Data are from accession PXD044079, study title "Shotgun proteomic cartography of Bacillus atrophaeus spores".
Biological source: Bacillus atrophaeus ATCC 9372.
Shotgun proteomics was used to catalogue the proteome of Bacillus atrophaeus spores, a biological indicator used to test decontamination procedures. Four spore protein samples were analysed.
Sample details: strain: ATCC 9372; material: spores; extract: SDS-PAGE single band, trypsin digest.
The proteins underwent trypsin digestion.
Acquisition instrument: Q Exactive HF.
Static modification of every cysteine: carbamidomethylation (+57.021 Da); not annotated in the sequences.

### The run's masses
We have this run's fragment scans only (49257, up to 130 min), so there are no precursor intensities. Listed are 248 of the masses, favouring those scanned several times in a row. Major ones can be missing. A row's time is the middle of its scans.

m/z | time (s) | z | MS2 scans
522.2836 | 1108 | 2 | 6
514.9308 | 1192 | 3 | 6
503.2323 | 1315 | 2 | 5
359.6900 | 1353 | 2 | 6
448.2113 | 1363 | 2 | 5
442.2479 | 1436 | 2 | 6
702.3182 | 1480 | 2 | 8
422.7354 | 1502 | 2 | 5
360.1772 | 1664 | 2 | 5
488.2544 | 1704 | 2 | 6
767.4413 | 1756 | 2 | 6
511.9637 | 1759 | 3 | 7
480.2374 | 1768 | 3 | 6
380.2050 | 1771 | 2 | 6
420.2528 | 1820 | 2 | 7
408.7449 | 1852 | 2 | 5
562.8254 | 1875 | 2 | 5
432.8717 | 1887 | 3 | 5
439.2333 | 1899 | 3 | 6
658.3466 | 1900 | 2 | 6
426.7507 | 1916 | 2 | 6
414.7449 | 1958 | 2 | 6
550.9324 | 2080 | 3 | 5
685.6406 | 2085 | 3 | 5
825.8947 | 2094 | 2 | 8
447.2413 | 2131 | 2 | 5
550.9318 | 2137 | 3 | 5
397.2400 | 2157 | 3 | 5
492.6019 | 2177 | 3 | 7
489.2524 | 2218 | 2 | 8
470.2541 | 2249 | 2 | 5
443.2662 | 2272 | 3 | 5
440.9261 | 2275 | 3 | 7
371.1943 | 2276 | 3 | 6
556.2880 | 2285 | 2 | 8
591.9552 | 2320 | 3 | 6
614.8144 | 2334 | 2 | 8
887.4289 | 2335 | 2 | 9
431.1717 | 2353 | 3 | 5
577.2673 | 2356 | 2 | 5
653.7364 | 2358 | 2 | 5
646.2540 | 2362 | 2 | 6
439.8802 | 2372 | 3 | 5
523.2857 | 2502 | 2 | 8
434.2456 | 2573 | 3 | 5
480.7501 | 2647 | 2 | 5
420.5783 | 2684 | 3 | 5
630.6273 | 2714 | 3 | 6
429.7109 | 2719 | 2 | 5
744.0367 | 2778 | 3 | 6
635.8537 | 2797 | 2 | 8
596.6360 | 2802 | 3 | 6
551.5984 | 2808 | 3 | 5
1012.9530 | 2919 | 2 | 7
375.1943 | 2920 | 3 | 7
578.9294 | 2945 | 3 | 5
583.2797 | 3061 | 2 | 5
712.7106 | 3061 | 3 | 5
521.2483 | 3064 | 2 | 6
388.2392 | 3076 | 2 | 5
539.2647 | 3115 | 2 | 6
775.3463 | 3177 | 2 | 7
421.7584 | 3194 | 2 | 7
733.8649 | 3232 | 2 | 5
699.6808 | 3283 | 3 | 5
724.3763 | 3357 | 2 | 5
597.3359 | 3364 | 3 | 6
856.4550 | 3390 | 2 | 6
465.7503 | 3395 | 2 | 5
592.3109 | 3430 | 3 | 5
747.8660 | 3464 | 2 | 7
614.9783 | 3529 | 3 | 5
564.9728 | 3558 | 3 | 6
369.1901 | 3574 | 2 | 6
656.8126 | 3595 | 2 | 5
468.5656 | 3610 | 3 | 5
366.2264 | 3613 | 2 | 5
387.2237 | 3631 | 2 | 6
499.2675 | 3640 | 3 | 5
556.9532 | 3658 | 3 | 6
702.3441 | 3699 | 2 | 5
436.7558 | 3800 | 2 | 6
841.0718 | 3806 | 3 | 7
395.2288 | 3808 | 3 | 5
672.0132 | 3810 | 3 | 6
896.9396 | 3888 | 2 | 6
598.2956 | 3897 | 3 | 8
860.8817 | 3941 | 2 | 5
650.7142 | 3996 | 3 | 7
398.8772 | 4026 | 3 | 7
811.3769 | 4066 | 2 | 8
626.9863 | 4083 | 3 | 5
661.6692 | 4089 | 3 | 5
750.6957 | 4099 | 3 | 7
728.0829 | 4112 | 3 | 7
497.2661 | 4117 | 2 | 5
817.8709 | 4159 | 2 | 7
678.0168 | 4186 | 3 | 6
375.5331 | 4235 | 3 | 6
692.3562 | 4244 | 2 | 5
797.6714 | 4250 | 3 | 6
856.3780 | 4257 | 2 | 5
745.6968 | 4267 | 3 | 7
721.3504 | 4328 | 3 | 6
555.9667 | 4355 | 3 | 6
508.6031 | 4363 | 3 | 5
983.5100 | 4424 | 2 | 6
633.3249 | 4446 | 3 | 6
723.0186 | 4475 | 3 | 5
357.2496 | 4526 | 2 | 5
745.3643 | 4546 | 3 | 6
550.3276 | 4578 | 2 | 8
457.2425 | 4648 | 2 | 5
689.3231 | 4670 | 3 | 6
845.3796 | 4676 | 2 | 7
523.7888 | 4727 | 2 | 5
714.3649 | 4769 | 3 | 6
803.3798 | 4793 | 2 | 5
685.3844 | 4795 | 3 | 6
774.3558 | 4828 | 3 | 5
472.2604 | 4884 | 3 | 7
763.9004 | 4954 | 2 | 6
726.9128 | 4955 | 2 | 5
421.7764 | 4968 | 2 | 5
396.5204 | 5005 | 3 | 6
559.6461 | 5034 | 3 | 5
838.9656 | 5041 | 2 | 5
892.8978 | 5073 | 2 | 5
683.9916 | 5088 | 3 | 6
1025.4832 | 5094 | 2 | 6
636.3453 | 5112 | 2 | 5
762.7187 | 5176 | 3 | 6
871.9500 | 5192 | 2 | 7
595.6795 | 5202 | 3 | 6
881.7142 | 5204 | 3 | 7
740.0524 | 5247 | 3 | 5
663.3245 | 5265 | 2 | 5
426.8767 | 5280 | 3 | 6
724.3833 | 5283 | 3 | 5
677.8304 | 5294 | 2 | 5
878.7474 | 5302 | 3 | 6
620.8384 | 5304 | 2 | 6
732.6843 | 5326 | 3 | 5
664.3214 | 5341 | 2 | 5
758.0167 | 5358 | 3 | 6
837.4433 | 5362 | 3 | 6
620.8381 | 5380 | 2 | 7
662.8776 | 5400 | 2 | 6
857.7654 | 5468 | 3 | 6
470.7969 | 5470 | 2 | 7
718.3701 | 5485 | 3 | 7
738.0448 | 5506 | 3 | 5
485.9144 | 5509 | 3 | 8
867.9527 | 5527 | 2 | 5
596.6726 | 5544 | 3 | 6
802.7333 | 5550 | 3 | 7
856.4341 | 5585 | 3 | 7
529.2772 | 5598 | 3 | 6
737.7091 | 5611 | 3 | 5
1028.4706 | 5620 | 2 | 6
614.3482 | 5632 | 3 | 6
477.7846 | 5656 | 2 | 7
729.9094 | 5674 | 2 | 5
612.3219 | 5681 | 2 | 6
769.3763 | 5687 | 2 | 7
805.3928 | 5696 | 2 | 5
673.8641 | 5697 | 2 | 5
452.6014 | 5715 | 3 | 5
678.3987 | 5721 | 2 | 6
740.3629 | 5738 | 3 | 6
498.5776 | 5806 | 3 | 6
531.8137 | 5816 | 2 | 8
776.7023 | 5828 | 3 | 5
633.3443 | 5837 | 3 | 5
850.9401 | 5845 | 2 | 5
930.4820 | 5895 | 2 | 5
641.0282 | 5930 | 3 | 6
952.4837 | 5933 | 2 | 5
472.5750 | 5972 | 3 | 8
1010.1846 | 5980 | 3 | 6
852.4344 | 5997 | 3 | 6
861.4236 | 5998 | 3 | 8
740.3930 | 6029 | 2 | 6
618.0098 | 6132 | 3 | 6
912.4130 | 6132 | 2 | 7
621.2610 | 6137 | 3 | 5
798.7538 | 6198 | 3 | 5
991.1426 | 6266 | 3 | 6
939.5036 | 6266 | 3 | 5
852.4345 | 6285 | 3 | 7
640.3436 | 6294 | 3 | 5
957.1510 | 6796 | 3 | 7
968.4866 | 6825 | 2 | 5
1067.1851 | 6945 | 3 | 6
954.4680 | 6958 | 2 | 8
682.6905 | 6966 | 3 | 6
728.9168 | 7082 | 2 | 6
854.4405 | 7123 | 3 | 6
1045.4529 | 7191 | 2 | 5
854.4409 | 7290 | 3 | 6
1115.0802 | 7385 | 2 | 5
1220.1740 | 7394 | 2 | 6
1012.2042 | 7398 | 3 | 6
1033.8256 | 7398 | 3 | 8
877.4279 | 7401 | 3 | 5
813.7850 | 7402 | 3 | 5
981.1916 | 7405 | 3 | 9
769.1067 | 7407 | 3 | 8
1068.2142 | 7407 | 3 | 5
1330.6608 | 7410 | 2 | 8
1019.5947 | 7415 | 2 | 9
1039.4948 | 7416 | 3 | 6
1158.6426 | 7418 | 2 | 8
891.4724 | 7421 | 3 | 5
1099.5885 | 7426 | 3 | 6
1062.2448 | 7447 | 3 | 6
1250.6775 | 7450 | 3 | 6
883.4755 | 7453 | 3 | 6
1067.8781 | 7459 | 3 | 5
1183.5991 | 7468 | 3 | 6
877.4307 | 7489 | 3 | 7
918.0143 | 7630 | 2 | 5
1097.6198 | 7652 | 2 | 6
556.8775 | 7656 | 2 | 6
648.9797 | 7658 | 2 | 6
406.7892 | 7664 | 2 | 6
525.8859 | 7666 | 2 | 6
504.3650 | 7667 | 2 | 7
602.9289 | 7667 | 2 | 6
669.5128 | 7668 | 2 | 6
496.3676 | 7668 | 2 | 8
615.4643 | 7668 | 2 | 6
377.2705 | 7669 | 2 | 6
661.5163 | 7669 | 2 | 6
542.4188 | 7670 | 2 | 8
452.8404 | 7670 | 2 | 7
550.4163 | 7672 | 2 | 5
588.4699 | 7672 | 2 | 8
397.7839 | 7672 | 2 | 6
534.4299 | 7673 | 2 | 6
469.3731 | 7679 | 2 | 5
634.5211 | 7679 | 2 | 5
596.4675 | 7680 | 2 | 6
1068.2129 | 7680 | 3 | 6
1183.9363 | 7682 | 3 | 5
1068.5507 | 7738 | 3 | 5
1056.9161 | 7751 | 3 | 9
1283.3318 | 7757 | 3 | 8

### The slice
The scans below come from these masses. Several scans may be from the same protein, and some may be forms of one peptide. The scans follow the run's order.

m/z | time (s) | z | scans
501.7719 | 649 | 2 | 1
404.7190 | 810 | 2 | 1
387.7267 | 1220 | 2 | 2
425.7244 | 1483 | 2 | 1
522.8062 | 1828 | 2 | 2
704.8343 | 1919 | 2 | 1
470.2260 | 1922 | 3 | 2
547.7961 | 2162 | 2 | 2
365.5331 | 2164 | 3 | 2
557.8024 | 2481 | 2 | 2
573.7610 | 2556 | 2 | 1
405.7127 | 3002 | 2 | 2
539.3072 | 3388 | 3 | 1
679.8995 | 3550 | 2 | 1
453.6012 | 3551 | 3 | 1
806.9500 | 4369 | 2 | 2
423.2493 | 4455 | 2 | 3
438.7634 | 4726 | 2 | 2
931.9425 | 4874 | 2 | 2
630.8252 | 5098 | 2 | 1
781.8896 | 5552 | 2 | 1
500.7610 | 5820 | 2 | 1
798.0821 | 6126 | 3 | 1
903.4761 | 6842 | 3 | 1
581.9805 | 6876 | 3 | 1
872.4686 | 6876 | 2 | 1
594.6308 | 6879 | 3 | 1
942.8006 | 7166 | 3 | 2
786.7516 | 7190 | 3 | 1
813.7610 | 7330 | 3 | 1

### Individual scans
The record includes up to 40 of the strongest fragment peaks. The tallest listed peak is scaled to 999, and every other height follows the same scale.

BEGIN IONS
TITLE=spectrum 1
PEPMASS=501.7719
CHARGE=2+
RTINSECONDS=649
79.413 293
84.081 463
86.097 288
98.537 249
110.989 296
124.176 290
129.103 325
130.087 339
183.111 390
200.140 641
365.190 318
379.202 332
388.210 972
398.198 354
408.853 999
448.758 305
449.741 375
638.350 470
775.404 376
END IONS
Fragment matches:
- 638.350: y5
- 775.404: y6 +H
- 388.210: y6²⁺
- 365.190: b3 +NLH
- 129.103: y1-H2O
- 130.087: y1-NH3
- 379.202: y6-H2O²⁺
- 200.140: a2
- 84.081: imm K-NH3
- 86.097: imm L/I
Peptide call: NLHYKAEK (good, 90%)

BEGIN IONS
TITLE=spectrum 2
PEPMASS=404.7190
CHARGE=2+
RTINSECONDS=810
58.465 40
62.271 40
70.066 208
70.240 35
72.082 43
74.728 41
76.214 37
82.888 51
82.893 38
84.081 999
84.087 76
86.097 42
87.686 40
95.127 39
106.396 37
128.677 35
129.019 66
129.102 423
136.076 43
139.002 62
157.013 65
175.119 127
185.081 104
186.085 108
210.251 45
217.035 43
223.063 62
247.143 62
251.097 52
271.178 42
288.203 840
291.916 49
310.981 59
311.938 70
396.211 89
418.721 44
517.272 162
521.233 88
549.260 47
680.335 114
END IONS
Fragment matches:
- 175.119: y1 +R
- 288.203: y2 +L
- 521.233: b5
- 271.178: y2-NH3
- 396.211: precursor-NH3²⁺
- 86.097: imm L/I
- 136.076: imm Y
Peptide call: AYQTGLR (fair, 80%)

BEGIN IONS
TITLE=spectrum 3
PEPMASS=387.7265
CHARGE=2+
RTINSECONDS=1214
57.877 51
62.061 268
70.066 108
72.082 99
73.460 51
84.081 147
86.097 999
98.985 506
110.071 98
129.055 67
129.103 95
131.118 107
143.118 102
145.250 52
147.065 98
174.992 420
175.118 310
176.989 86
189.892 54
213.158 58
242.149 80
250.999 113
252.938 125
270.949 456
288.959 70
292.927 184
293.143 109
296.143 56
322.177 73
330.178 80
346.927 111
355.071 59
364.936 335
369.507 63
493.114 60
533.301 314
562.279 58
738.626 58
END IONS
Fragment matches:
- 175.118: y1 +R
- 533.301: y5
- 242.149: b2 +IQ
- 330.178: y3-NH3
- 322.177: y6-H2O²⁺
- 72.082: imm V
- 86.097: imm L/I
Peptide call: IQSVTAR (fair, 65%)

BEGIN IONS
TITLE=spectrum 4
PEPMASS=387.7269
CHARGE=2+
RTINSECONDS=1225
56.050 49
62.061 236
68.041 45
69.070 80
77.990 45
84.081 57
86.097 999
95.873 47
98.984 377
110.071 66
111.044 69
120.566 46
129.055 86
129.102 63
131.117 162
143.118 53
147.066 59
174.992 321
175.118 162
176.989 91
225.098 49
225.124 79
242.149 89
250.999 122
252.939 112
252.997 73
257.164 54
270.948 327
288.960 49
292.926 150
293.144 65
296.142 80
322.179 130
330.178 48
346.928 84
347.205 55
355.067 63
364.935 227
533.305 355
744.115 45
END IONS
Fragment matches:
- 175.118: y1 +R
- 347.205: y3 +TA
- 533.305: y5 +SV
- 242.149: b2 +IQ
- 330.178: y3-NH3
- 322.179: y6-H2O²⁺
- 225.124: b2-NH3
- 86.097: imm L/I
Peptide call: IQSVTAR (good, 90%)

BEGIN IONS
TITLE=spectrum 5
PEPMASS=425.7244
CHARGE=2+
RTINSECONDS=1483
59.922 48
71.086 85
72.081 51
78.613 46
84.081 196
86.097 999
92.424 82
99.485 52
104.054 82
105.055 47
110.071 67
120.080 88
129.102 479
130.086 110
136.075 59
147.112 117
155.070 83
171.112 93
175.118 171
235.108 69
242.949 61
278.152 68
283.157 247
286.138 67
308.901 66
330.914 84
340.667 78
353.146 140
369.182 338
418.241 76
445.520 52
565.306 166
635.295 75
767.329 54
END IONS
Fragment matches:
- 175.118: y1 +R
- 418.241: y3 +KD
- 565.306: y4 +F
- 283.157: y4²⁺
- 340.667: y5²⁺ +D
- 369.182: y6²⁺ +G
- 171.112: b2 +LG
- 286.138: b3 +D
- 84.081: imm K-NH3
- 86.097: imm L/I
- 120.080: imm F
Peptide call: LGDFKDR (firm, 98%)

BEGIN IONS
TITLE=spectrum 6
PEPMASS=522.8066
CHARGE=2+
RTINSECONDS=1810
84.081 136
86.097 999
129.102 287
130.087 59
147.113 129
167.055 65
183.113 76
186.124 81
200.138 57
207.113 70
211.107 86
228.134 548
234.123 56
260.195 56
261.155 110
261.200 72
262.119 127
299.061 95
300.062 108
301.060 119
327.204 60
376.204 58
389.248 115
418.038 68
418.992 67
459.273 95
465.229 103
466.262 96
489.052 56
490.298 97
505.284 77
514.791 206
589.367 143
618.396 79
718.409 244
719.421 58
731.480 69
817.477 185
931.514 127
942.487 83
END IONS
Fragment matches:
- 147.113: y1 +K
- 261.155: y2 +N
- 389.248: y3 +K
- 589.367: y5 +SI
- 718.409: y6 +E
- 817.477: y7 +V
- 931.514: y8 +N
- 466.262: y8²⁺
- 228.134: b2 +IN
- 327.204: b3 +V
- 129.102: y1-H2O
- 130.087: y1-NH3
- 211.107: b2-NH3
- 200.138: a2
- 84.081: imm K-NH3
- 86.097: imm L/I
Peptide call: INVESIKNK (firm, 99%)

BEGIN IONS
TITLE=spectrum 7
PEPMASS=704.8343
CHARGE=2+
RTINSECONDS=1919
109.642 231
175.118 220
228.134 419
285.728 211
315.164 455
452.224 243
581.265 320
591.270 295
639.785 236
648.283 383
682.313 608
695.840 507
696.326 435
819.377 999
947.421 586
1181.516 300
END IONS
Fragment matches:
- 175.118: y1 +R
- 452.224: y3 +YN
- 581.265: y4 +E
- 682.313: y5 +T
- 819.377: y6 +H
- 947.421: y7 +Q
- 1181.516: y9 +SF
- 591.270: y9²⁺
- 648.283: y10²⁺ +N
- 228.134: b2 +IN
- 315.164: b3 +S
- 639.785: y10-NH3²⁺
- 696.326: precursor-NH3²⁺
Peptide call: INSFQHTEYNR (firm, 99%)

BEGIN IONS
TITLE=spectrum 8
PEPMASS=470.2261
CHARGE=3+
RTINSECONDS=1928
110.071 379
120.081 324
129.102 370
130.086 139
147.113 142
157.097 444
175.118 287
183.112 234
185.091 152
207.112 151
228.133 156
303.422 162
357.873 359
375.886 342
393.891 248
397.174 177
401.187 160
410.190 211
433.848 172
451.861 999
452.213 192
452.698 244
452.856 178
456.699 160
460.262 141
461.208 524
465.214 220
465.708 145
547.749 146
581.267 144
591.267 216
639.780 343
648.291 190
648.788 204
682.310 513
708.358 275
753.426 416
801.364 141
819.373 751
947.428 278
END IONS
Same neutral mass as scan 7, in a different charge state and at about the same time. The peaks in common include scan 7's b2, y1, y4, y5, y6, y7, y9²⁺ and y10²⁺.
Fragment matches:
- 175.118: y1 +R
- 581.267: y4 +EYN
- 682.310: y5 +T
- 819.373: y6 +H
- 410.190: y6²⁺
- 947.428: y7 +Q
- 547.749: y8²⁺ +F
- 591.267: y9²⁺ +S
- 648.291: y10²⁺ +N
- 228.133: b2 +IN
- 801.364: y6-H2O
- 401.187: y6-H2O²⁺
- 465.214: y7-H2O²⁺
- 465.708: y7-NH3²⁺
- 639.780: y10-NH3²⁺
- 110.071: imm H
- 120.081: imm F
- 648.788: y10²⁺ M+1
Peptide call: INSFQHTEYNR (firm, 99%)

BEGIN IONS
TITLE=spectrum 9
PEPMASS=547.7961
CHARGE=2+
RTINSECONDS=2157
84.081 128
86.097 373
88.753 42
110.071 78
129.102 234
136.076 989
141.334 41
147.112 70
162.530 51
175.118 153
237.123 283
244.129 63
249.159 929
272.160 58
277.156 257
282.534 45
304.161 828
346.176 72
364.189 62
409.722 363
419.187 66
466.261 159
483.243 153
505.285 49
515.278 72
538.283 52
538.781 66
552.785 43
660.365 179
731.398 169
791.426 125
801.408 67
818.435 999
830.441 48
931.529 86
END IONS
Fragment matches:
- 175.118: y1 +R
- 304.161: y2 +E
- 419.187: y3 +D
- 660.365: y5 +LK
- 731.398: y6 +A
- 818.435: y7 +S
- 409.722: y7²⁺
- 931.529: y8 +L
- 466.261: y8²⁺
- 277.156: b2 +YL
- 364.189: b3 +S
- 791.426: b7
- 801.408: y7-NH3
- 346.176: b3-H2O
- 249.159: a2
- 538.781: precursor-H2O²⁺
- 244.129: internal KD
- 272.160: internal LSA
- 84.081: imm K-NH3
- 86.097: imm L/I
- 136.076: imm Y
Peptide call: YLSALKDER (firm, 99%)

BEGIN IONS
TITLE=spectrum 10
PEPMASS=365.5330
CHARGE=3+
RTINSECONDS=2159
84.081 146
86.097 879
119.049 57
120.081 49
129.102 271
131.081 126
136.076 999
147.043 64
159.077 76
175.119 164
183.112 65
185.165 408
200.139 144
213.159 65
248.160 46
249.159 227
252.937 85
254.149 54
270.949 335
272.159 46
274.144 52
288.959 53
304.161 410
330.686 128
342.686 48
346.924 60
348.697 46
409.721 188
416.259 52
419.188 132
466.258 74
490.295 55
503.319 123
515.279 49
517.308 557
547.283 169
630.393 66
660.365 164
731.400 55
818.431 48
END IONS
Same neutral mass as scan 9, in a different charge state and at about the same time. Shared peaks include scan 9's y1, y2, y3, y5, y6, y7, y7²⁺ and y8²⁺.
Fragment matches:
- 175.119: y1 +R
- 304.161: y2 +E
- 419.188: y3 +D
- 547.283: y4 +K
- 274.144: y4²⁺
- 660.365: y5 +L
- 330.686: y5²⁺
- 731.400: y6 +A
- 818.431: y7 +S
- 409.721: y7²⁺
- 466.258: y8²⁺ +L
- 249.159: a2
- 131.081: internal SA-CO
- 159.077: internal SA
- 254.149: internal LSA-H2O
- 272.159: internal LSA
- 84.081: imm K-NH3
- 86.097: imm L/I
- 136.076: imm Y
Peptide call: YLSALKDER (firm, 99%)

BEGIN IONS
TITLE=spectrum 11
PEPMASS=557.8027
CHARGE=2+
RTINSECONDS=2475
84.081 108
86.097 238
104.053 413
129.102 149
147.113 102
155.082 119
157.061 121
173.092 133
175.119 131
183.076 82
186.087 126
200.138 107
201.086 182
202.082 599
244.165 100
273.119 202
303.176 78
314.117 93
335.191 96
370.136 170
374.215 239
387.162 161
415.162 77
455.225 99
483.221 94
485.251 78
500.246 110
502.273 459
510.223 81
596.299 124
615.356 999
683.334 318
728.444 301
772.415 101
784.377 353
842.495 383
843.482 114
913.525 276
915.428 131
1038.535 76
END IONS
Fragment matches:
- 175.119: y1 +R
- 303.176: y2 +Q
- 374.215: y3 +A
- 502.273: y4 +Q
- 615.356: y5 +L
- 728.444: y6 +I
- 913.525: y8 +AN
- 202.082: b2 +SN
- 273.119: b3 +A
- 387.162: b4 +N
- 500.246: b5 +I
- 485.251: y4-NH3
- 370.136: b4-NH3
- 483.221: b5-NH3
- 596.299: b6-NH3
- 186.087: internal NA
- 86.097: imm L/I
Peptide call: SNANILQAQR (firm, 99%)

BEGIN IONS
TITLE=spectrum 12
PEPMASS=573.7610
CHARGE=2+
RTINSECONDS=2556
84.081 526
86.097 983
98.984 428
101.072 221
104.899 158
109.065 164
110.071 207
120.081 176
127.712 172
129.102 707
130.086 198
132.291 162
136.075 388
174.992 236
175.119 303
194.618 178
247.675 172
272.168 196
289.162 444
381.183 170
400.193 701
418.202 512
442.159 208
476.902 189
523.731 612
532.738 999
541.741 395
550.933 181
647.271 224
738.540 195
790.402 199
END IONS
Fragment matches: no ion series assigned
Peptide call: unidentified

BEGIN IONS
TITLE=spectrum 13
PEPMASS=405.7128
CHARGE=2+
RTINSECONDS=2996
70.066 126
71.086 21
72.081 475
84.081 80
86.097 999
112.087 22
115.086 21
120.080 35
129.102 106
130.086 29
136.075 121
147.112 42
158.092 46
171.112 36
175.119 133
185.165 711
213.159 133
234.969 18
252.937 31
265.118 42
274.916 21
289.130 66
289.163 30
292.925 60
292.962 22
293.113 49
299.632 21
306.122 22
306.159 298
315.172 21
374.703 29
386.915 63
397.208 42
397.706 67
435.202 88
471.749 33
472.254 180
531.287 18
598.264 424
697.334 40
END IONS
Fragment matches: no ion series assigned
Peptide call: unidentified

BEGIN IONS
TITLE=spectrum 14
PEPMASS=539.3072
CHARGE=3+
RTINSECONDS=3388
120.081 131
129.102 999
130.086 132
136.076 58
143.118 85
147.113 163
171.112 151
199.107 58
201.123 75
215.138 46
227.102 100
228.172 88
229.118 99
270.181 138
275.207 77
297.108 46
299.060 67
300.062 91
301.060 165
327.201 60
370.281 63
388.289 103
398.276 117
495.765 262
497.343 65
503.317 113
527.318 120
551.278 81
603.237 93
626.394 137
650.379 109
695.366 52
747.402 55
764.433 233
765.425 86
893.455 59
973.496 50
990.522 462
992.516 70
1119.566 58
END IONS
Fragment matches:
- 147.113: y1 +K
- 275.207: y2 +K
- 388.289: y3 +I
- 503.317: y4 +D
- 650.379: y5 +F
- 764.433: y6 +N
- 893.455: y7 +E
- 990.522: y8 +P
- 495.765: y8²⁺
- 1119.566: y9 +E
- 228.172: b2 +VK
- 398.276: b4 +GI
- 497.343: b5 +V
- 626.394: b6 +E
- 129.102: y1-H2O
- 130.086: y1-NH3
- 370.281: y3-H2O
- 747.402: y6-NH3
- 973.496: y8-NH3
- 551.278: y9-H2O²⁺
- 143.118: internal GI-CO
- 171.112: internal GI
- 199.107: internal EP-CO
- 201.123: internal VE-CO
- 227.102: internal EP
- 229.118: internal VE
- 270.181: internal GIV
- 603.237: internal PENFD
- 120.081: imm F
Peptide call: VKGIVEPENFDIKK (firm, 99%)

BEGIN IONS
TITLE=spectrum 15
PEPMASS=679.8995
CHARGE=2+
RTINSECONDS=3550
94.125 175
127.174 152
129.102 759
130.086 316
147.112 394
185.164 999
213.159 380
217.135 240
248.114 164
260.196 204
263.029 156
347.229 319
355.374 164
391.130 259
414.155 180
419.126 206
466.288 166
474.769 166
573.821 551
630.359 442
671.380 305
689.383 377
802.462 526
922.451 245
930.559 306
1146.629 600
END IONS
Fragment matches:
- 147.112: y1 +K
- 260.196: y2 +I
- 347.229: y3 +S
- 689.383: y6 +NVE
- 802.462: y7 +I
- 930.559: y8 +K
- 1146.629: y10 +SE
- 573.821: y10²⁺
- 630.359: y11²⁺ +L
- 213.159: b2 +VL
- 129.102: y1-H2O
- 130.086: y1-NH3
- 185.164: a2
- 671.380: precursor-NH3²⁺
Peptide call: VLSEKINVESIK (firm, 99%)

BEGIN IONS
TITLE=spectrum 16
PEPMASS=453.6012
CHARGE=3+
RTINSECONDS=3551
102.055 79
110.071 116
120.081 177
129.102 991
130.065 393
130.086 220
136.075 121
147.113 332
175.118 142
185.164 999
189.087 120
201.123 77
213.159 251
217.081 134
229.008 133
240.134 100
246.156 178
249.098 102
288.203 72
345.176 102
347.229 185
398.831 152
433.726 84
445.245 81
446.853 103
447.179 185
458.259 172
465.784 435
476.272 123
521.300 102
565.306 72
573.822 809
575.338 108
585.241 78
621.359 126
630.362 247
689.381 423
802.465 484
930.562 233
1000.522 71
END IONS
Same neutral mass as scan 15, in a different charge state and at about the same time. Recurring here: scan 15's b2, y1, y3, y6, y7, y8, y10²⁺ and y11²⁺.
Fragment matches:
- 147.113: y1 +K
- 347.229: y3 +SI
- 476.272: y4 +E
- 575.338: y5 +V
- 689.381: y6 +N
- 802.465: y7 +I
- 930.562: y8 +K
- 465.784: y8²⁺
- 573.822: y10²⁺ +SE
- 630.362: y11²⁺ +L
- 213.159: b2 +VL
- 129.102: y1-H2O
- 130.086: y1-NH3
- 458.259: y4-H2O
- 521.300: y9-H2O²⁺
- 565.306: y10-NH3²⁺
- 621.359: y11-H2O²⁺
- 185.164: a2
- 189.087: internal SE-CO
- 201.123: internal LS
- 217.081: internal SE
- 345.176: internal SEK
- 102.055: imm E
Peptide call: VLSEKINVESIK (firm, 99%)

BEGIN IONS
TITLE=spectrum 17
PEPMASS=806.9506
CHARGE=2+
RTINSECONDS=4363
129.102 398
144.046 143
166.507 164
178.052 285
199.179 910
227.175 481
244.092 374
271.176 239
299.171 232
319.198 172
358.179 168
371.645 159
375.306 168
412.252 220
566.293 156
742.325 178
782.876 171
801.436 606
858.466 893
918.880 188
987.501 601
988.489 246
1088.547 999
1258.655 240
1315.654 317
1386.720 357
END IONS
Fragment matches:
- 319.198: y3 +TAK
- 801.436: y8
- 858.466: y9 +G
- 987.501: y10 +E
- 1088.547: y11 +T
- 1258.655: y13 +GL
- 1315.654: y14 +G
- 1386.720: y15 +A
- 227.175: b2 +LI
- 412.252: b5 +AGG
- 129.102: y1-H2O
- 199.179: a2
- 299.171: internal IAGG
Peptide call: LIAGGLTEGPTAVNTAK (firm, 99%)

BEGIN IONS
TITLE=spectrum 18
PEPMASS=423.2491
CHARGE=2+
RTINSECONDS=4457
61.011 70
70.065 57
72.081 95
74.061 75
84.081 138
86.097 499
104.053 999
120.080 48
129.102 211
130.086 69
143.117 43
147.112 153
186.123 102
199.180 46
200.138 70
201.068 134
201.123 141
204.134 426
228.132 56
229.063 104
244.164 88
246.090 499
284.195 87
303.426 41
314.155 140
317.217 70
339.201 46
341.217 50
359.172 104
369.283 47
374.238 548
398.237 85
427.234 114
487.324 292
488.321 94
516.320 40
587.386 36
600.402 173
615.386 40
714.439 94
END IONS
Fragment matches:
- 147.112: y1 +K
- 204.134: y2 +G
- 317.217: y3 +I
- 374.238: y4 +G
- 487.324: y5 +I
- 244.164: y5²⁺
- 600.402: y6 +I
- 714.439: y7 +N
- 246.090: b2 +MN
- 359.172: b3 +I
- 129.102: y1-H2O
- 130.086: y1-NH3
- 186.123: y2-H2O
- 229.063: b2-NH3
- 200.138: internal NI-CO
- 228.132: internal NI
- 284.195: internal IIG
- 341.217: internal NII
- 398.237: internal NIIG
- 84.081: imm K-NH3
- 86.097: imm L/I
- 104.053: imm M
Peptide call: MNIIGIGK (firm, 99%)

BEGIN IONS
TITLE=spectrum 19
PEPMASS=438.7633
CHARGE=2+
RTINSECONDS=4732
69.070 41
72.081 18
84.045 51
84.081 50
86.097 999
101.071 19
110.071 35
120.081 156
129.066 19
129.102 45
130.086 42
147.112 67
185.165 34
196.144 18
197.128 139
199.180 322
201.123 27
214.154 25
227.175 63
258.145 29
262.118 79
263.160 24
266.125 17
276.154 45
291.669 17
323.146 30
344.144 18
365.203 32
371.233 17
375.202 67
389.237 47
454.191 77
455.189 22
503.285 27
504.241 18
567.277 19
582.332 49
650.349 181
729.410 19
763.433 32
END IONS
Fragment matches:
- 147.112: y1 +K
- 276.154: y2 +E
- 389.237: y3 +L
- 503.285: y4 +N
- 650.349: y5 +F
- 763.433: y6 +I
- 227.175: b2 +II
- 129.102: y1-H2O
- 130.086: y1-NH3
- 258.145: y2-H2O
- 199.180: a2
- 262.118: internal FN
- 375.202: internal IFN
- 504.241: internal FNLE
- 84.045: imm E-H2O
- 84.081: imm K-NH3
- 86.097: imm L/I
- 120.081: imm F
Peptide call: IIFNLEK (firm, 99%)

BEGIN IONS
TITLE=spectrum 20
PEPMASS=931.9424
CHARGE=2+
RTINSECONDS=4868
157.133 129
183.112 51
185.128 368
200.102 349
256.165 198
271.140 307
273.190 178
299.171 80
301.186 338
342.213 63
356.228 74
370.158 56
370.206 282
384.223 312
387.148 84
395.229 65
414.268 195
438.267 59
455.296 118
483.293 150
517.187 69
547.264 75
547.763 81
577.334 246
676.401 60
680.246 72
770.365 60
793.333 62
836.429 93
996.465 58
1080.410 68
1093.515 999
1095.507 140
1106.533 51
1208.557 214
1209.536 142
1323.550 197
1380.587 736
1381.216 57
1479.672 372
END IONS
Fragment matches:
- 301.186: y3 +GPK
- 414.268: y4 +I
- 577.334: y5 +Y
- 676.401: y6 +V
- 836.429: y7 +C
- 996.465: y8 +C
- 1093.515: y9 +P
- 547.264: y9²⁺
- 1208.557: y10 +D
- 1323.550: y11 +D
- 1380.587: y12 +G
- 1479.672: y13 +V
- 185.128: b2 +IA
- 256.165: b3 +A
- 384.223: b4 +Q
- 483.293: b5 +V
- 770.365: b8 +GDD
- 157.133: a2
- 356.228: a4
- 455.296: a5
- 200.102: internal AQ
- 271.140: internal AAQ
- 299.171: internal AQV
- 370.206: internal AAQV
- 387.148: internal VGDD
- 517.187: internal PCCV
- 793.333: internal PCCVYI
- 547.763: y9²⁺ M+1
Peptide call: IAAQVGDDPCCVYIGPK (firm, 99%)

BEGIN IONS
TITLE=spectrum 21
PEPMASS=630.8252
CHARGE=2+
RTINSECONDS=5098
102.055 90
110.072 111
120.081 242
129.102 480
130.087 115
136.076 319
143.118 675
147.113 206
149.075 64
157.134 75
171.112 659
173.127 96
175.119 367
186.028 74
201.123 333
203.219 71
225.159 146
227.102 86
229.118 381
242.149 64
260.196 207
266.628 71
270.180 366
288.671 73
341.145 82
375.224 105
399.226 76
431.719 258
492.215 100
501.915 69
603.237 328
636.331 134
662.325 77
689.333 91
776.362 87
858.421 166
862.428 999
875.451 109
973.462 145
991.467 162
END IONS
Fragment matches:
- 147.113: y1 +K
- 260.196: y2 +I
- 375.224: y3 +D
- 636.331: y5 +NF
- 862.428: y7 +PE
- 431.719: y7²⁺
- 991.467: y8 +E
- 171.112: b2 +GI
- 270.180: b3 +V
- 399.226: b4 +E
- 129.102: y1-H2O
- 130.087: y1-NH3
- 973.462: y8-H2O
- 143.118: a2
- 201.123: internal VE-CO
- 227.102: internal EP
- 229.118: internal VE
- 341.145: internal PEN
- 603.237: internal PENFD
- 102.055: imm E
- 120.081: imm F
Peptide call: GIVEPENFDIK (firm, 99%)

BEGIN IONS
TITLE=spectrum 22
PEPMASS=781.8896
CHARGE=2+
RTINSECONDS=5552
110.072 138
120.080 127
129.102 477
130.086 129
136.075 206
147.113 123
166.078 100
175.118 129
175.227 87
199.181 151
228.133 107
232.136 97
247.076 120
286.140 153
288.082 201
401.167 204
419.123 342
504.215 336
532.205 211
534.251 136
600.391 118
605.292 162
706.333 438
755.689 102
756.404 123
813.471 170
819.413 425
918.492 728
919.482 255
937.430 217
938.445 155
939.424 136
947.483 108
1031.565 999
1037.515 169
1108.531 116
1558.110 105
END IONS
Fragment matches:
- 147.113: y1 +K
- 534.251: y5
- 605.292: y6 +A
- 706.333: y7 +T
- 819.413: y8 +L
- 918.492: y9 +V
- 1031.565: y10 +I
- 247.076: b2 +MD
- 419.123: b4 +DG
- 532.205: b5 +I
- 129.102: y1-H2O
- 130.086: y1-NH3
- 504.215: a5
- 286.140: internal DGI
- 288.082: internal DDG
- 401.167: internal DDGI
Peptide call: MDDGIIVLTASNGEK (firm, 99%)

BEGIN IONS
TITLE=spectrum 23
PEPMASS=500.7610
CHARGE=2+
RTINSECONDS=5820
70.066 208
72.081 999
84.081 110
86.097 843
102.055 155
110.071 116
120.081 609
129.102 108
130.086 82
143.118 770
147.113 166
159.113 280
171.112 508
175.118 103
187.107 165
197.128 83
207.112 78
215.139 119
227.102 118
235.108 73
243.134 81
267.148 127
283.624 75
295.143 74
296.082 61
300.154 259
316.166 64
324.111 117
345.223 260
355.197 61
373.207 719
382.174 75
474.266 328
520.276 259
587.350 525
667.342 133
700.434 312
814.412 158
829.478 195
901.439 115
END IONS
Fragment matches:
- 147.113: y1 +K
- 373.207: y3 +PE
- 520.276: y4 +F
- 667.342: y5 +F
- 814.412: y6 +F
- 901.439: y7 +S
- 187.107: b2 +VS
- 129.102: y1-H2O
- 130.086: y1-NH3
- 355.197: y3-H2O
- 316.166: b3-H2O
- 159.113: a2
- 207.112: internal SF-CO
- 227.102: internal PE
- 235.108: internal SF
- 267.148: internal FF-CO
- 295.143: internal FF
- 382.174: internal SFF
- 70.066: imm P
- 72.081: imm V
- 84.081: imm K-NH3
- 102.055: imm E
- 120.081: imm F
Peptide call: VSFFFPEK (firm, 99%)

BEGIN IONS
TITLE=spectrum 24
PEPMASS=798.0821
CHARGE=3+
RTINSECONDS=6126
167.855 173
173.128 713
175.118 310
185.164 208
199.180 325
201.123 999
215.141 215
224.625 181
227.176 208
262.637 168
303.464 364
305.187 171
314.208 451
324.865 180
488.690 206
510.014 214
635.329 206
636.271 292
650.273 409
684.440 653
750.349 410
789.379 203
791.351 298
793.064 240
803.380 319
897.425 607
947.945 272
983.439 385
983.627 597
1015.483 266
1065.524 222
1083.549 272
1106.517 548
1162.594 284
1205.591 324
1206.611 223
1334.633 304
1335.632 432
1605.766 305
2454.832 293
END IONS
Fragment matches:
- 305.187: y3 +ASK
- 635.329: y6 +SKD
- 750.349: y7 +D
- 1106.517: y10 +NEL
- 1205.591: y11 +V
- 1334.633: y12 +E
- 1605.766: y15 +GTL
- 803.380: y15²⁺
- 897.425: y17²⁺ +GM
- 947.945: y18²⁺ +T
- 201.123: b2 +TV
- 314.208: b3 +I
- 173.128: a2
- 1335.632: y12 M+1
Peptide call: TVILATGMGTLEVNELDSKDASK (firm, 99%)

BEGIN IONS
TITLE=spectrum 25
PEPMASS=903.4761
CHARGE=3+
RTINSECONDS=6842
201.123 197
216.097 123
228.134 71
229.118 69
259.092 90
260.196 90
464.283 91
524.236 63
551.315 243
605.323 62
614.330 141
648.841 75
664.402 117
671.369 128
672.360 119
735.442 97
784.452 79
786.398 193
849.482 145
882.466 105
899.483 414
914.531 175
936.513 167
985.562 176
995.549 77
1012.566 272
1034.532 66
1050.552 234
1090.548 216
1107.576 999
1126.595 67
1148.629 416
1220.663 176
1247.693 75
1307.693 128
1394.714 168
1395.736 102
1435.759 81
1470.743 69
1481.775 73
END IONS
Fragment matches:
- 260.196: y2 +LK
- 464.283: y4 +GF
- 551.315: y5 +S
- 664.402: y6 +L
- 735.442: y7 +A
- 849.482: y8 +N
- 936.513: y9 +S
- 1050.552: y10 +N
- 1107.576: y11 +G
- 1220.663: y12 +I
- 1307.693: y13 +S
- 1394.714: y14 +S
- 1481.775: y15 +S
- 229.118: b2 +DI
- 672.360: b6
- 786.398: b7 +N
- 899.483: b8 +I
- 1012.566: b9 +I
- 1126.595: b10 +N
- 614.330: b11²⁺ +T
- 1090.548: y11-NH3
- 882.466: b8-NH3
- 995.549: b9-NH3
- 605.323: b11-H2O²⁺
- 648.841: b12-H2O²⁺
- 1470.743: b14-H2O
- 201.123: a2
- 216.097: internal NT
- 228.134: internal LN
Peptide call: DISKDLNIINTSSSIGNSNALSGFLK (firm, 99%)

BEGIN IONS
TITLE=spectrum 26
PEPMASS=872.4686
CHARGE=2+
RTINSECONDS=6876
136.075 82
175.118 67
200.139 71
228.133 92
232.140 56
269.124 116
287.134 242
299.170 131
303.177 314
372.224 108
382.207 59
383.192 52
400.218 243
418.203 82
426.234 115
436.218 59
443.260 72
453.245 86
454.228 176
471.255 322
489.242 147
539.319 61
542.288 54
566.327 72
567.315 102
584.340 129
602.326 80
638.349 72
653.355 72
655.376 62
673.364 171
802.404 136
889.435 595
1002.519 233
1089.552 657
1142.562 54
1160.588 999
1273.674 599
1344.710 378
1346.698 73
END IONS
Fragment matches:
- 175.118: y1 +R
- 232.140: y2 +G
- 303.177: y3 +A
- 418.203: y4 +D
- 489.242: y5 +A
- 602.326: y6 +I
- 673.364: y7 +A
- 802.404: y8 +E
- 889.435: y9 +S
- 1002.519: y10 +I
- 1089.552: y11 +S
- 1160.588: y12 +A
- 1273.674: y13 +I
- 1344.710: y14 +A
- 287.134: b3 +ATN
- 400.218: b4 +L
- 471.255: b5 +A
- 584.340: b6 +I
- 655.376: b7 +A
- 436.218: y9-H2O²⁺
- 269.124: b3-H2O
- 382.207: b4-H2O
- 383.192: b4-NH3
- 453.245: b5-H2O
- 454.228: b5-NH3
- 566.327: b6-H2O
- 567.315: b6-NH3
- 638.349: b7-NH3
- 372.224: a4
- 443.260: a5
- 200.139: internal NL-CO
- 228.133: internal NL
- 299.170: internal NLA
Peptide call: ATNLAIASISEAIADAGR (firm, 99%)

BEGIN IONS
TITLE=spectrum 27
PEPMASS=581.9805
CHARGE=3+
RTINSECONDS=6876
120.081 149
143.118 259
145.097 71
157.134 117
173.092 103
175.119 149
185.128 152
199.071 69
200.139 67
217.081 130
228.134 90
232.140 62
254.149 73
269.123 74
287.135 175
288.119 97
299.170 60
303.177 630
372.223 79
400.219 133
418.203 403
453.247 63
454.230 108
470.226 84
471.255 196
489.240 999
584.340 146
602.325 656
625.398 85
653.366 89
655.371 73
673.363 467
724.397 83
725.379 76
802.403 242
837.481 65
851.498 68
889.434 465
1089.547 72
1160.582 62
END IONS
Same neutral mass as scan 26, at another charge and at about the same time. Recurring here: scan 26's y4, y5, y6, y7, y8, y9, y11 and y12.
Fragment matches:
- 175.119: y1 +R
- 232.140: y2 +G
- 303.177: y3 +A
- 418.203: y4 +D
- 489.240: y5 +A
- 602.325: y6 +I
- 673.363: y7 +A
- 802.403: y8 +E
- 889.434: y9 +S
- 1089.547: y11 +SI
- 1160.582: y12 +A
- 173.092: b2 +AT
- 287.135: b3 +N
- 400.219: b4 +L
- 471.255: b5 +A
- 584.340: b6 +I
- 655.371: b7 +A
- 269.123: b3-H2O
- 453.247: b5-H2O
- 454.230: b5-NH3
- 724.397: b8-H2O
- 725.379: b8-NH3
- 837.481: b9-H2O
- 145.097: a2
- 372.223: a4
- 157.134: internal LA-CO
- 185.128: internal LA
- 199.071: internal SE-H2O
- 200.139: internal NL-CO
- 217.081: internal SE
- 228.134: internal NL
- 288.119: internal SEA
- 299.170: internal NLA
Peptide call: ATNLAIASISEAIADAGR (firm, 99%)

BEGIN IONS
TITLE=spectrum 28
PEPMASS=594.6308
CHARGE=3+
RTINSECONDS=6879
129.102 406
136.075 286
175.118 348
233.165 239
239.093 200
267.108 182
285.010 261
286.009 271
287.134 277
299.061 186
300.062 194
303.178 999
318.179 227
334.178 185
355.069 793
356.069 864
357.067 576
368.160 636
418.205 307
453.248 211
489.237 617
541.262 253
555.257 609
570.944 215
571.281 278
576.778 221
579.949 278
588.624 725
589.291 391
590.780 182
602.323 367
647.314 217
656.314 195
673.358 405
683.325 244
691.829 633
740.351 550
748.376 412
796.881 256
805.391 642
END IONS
Against scan 26, this peptide measures about 37.95 Da heavier. Shared peaks include that scan's b3, y1, y3, y4, y5, y6 and y7.
Fragment matches:
- 175.118: y1 +R
- 303.178: y3 +AG
- 418.205: y4 +D
- 489.237: y5 +A
- 602.323: y6 +I
- 673.358: y7 +A
- 656.314: y13²⁺
- 691.829: y14²⁺ +A
- 748.376: y15²⁺ +L
- 805.391: y16²⁺ +N
- 287.134: b3 +ATN
- 555.257: y11-H2O²⁺
- 590.780: y12-H2O²⁺
- 647.314: y13-H2O²⁺
- 683.325: y14-NH3²⁺
- 796.881: y16-NH3²⁺
- 453.248: b5-H2O
- 588.624: precursor-H2O³⁺
Peptide call: ATNLAIASISEAIADAGR with a potassium ion in place of a proton (+37.956 Da) (unlocalised) (good, 90%)

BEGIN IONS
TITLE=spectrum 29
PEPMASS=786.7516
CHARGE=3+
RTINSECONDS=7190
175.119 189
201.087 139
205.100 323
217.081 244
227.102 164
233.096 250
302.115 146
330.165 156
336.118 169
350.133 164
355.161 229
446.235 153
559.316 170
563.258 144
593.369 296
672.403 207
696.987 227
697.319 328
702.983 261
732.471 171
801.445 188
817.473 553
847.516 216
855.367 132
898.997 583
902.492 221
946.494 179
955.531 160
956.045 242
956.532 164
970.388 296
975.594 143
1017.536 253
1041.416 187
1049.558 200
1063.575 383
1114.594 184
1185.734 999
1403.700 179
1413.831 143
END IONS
Fragment matches:
- 175.119: y1 +R
- 732.471: y6
- 847.516: y7 +D
- 975.594: y8 +K
- 1185.734: y10 +PL
- 593.369: y10²⁺
- 1413.831: y12 +DL
- 817.473: y14²⁺ +GY
- 898.997: y15²⁺ +Y
- 955.531: y16²⁺ +L
- 1063.575: y18²⁺ +SE
- 233.096: b2 +MT
- 302.115: b3-H2O
- 205.100: a2
- 217.081: internal SE
- 330.165: internal SEL
- 336.118: internal GYD
Peptide call: MTSELYGYDLPLKDIALIFR (firm, 99%)

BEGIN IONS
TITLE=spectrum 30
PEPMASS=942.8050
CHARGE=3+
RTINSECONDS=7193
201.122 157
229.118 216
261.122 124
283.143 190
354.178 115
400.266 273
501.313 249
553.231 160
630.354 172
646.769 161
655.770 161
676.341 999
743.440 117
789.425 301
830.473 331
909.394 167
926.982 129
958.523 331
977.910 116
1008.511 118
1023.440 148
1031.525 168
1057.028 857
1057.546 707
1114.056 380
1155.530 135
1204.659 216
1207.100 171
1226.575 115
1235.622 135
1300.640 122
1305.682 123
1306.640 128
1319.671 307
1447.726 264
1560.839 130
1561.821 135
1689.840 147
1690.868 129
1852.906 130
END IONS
Fragment matches:
- 400.266: y3 +PRK
- 501.313: y4 +T
- 630.354: y5 +E
- 743.440: y6 +L
- 830.473: y7 +S
- 958.523: y8 +Q
- 1204.659: y10 +FV
- 1319.671: y11 +D
- 1447.726: y12 +Q
- 1560.839: y13 +L
- 926.982: y15²⁺ +YE
- 1008.511: y16²⁺ +Y
- 1057.028: y17²⁺ +P
- 1114.056: y18²⁺ +N
- 1207.100: y20²⁺ +SV
- 229.118: b2 +LD
- 201.122: a2
- 261.122: internal PY
- 553.231: internal PYYE
Peptide call: LDGQSVNPYYELQDFVQSLETPRK (firm, 99%)

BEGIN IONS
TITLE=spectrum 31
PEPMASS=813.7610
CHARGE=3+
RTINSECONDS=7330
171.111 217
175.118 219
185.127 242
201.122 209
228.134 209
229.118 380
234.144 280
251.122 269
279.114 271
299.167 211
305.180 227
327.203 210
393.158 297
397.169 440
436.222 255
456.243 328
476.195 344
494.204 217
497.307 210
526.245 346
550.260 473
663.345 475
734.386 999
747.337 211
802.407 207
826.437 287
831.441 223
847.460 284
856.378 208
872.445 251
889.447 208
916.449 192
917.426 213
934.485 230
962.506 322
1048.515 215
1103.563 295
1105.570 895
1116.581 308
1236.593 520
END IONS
Fragment matches:
- 234.144: y2 +SK
- 305.180: y3 +A
- 436.222: y4 +M
- 550.260: y5 +N
- 663.345: y6 +L
- 734.386: y7 +A
- 847.460: y8 +I
- 1105.570: y11 +GSN
- 1236.593: y12 +M
- 279.114: b2 +MF
- 393.158: b3 +N
- 494.204: b4 +T
- 476.195: b4-H2O
- 916.449: b9-NH3
- 251.122: a2
- 171.111: internal IG
- 185.127: internal IA
- 228.134: internal NI
- 299.167: internal NIA
- 327.203: internal GVIG
Peptide call: MFNTIGVIGLGVMGSNIALNMASK via the M+1 peak (firm, 99%)

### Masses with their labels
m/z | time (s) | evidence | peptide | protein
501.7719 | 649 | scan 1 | NLHYKAEK | Ferredoxin--NADP reductase (A0ABN3ZGN2)
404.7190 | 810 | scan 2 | AYQTGLR (uncertain) | 6-phosphogluconate dehydrogenase, decarboxylating (A0ABN3ZG45), if the peptide is right
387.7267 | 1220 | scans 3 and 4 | IQSVTAR | Ferredoxin--NADP reductase (A0ABN3ZGN2)
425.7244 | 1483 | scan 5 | LGDFKDR | Ferredoxin--NADP reductase (A0ABN3ZGN2)
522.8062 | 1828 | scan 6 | INVESIKNK | Beta-ketoacyl synthase (A0ABM9SYB9)
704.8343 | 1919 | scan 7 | INSFQHTEYNR | Beta-ketoacyl synthase (A0ABM9SYB9)
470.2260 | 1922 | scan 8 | INSFQHTEYNR | Beta-ketoacyl synthase (A0ABM9SYB9)
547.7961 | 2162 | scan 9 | YLSALKDER | 6-phosphogluconate dehydrogenase, decarboxylating (A0ABN3ZG45)
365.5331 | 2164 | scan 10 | YLSALKDER | 6-phosphogluconate dehydrogenase, decarboxylating (A0ABN3ZG45)
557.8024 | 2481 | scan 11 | SNANILQAQR | 6-phosphogluconate dehydrogenase, decarboxylating (A0ABN3ZG45)
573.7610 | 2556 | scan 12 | not assigned | -
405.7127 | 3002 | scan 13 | not assigned | -
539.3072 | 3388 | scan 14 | VKGIVEPENFDIKK | Beta-ketoacyl synthase (A0ABM9SYB9)
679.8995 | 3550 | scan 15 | VLSEKINVESIK | Beta-ketoacyl synthase (A0ABM9SYB9)
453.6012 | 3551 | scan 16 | VLSEKINVESIK | Beta-ketoacyl synthase (A0ABM9SYB9)
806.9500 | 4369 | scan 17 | LIAGGLTEGPTAVNTAK | Ferredoxin--NADP reductase (A0ABN3ZGN2)
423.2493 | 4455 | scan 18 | MNIIGIGK | Beta-ketoacyl synthase (A0ABM9SYB9)
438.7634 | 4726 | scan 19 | IIFNLEK | Beta-ketoacyl synthase (A0ABM9SYB9)
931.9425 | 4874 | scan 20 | IAAQVGDDPCCVYIGPK | 6-phosphogluconate dehydrogenase, decarboxylating (A0ABN3ZG45)
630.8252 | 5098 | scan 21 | GIVEPENFDIK | Beta-ketoacyl synthase (A0ABM9SYB9)
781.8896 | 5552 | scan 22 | MDDGIIVLTASNGEK | Ferredoxin--NADP reductase (A0ABN3ZGN2)
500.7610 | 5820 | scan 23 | VSFFFPEK | Ferredoxin--NADP reductase (A0ABN3ZGN2)
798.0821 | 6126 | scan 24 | TVILATGMGTLEVNELDSKDASK | Ferredoxin--NADP reductase (A0ABN3ZGN2)
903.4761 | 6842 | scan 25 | DISKDLNIINTSSSIGNSNALSGFLK | Beta-ketoacyl synthase (A0ABM9SYB9)
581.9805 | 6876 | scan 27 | ATNLAIASISEAIADAGR | Beta-ketoacyl synthase (A0ABM9SYB9)
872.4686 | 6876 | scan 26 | ATNLAIASISEAIADAGR | Beta-ketoacyl synthase (A0ABM9SYB9)
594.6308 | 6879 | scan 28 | ATNLAIASISEAIADAGR with a potassium ion in place of a proton (+37.956 Da); the site is not settled | Beta-ketoacyl synthase (A0ABM9SYB9)
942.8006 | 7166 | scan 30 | LDGQSVNPYYELQDFVQSLETPRK | 6-phosphogluconate dehydrogenase, decarboxylating (A0ABN3ZG45)
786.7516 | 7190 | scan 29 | MTSELYGYDLPLKDIALIFR | 6-phosphogluconate dehydrogenase, decarboxylating (A0ABN3ZG45)
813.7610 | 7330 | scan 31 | MFNTIGVIGLGVMGSNIALNMASK via the M+1 peak | 6-phosphogluconate dehydrogenase, decarboxylating (A0ABN3ZG45)

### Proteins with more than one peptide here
- Scans 1, 4, 5, 17, 22, 23 and 24: 7 peptides of Ferredoxin--NADP reductase (BATR1942_20295, A0ABN3ZGN2). These scans cover residues 46-53, 96-110, 115-137, 142-156, 223-229 and 297-313 of its 336 residues. Scan 3 may belong here too.
- Scans 6, 7, 8, 14, 15, 16, 18, 19, 21, 25, 26, 27 and 28: 9 peptides of Beta-ketoacyl synthase (BATR1942_00930, A0ABM9SYB9). These scans cover residues 1-22, 25-38, 51-68, 210-220, 223-229 and 259-284 of its 313 residues.
- Scans 9, 10, 11, 20, 29, 30 and 31: 6 peptides of 6-phosphogluconate dehydrogenase, decarboxylating (BATR1942_18025, A0ABN3ZG45). These scans cover residues 1-24, 45-68, 158-174, 287-295, 342-361 and 436-445 of its 467 residues. Scan 2 may belong here too.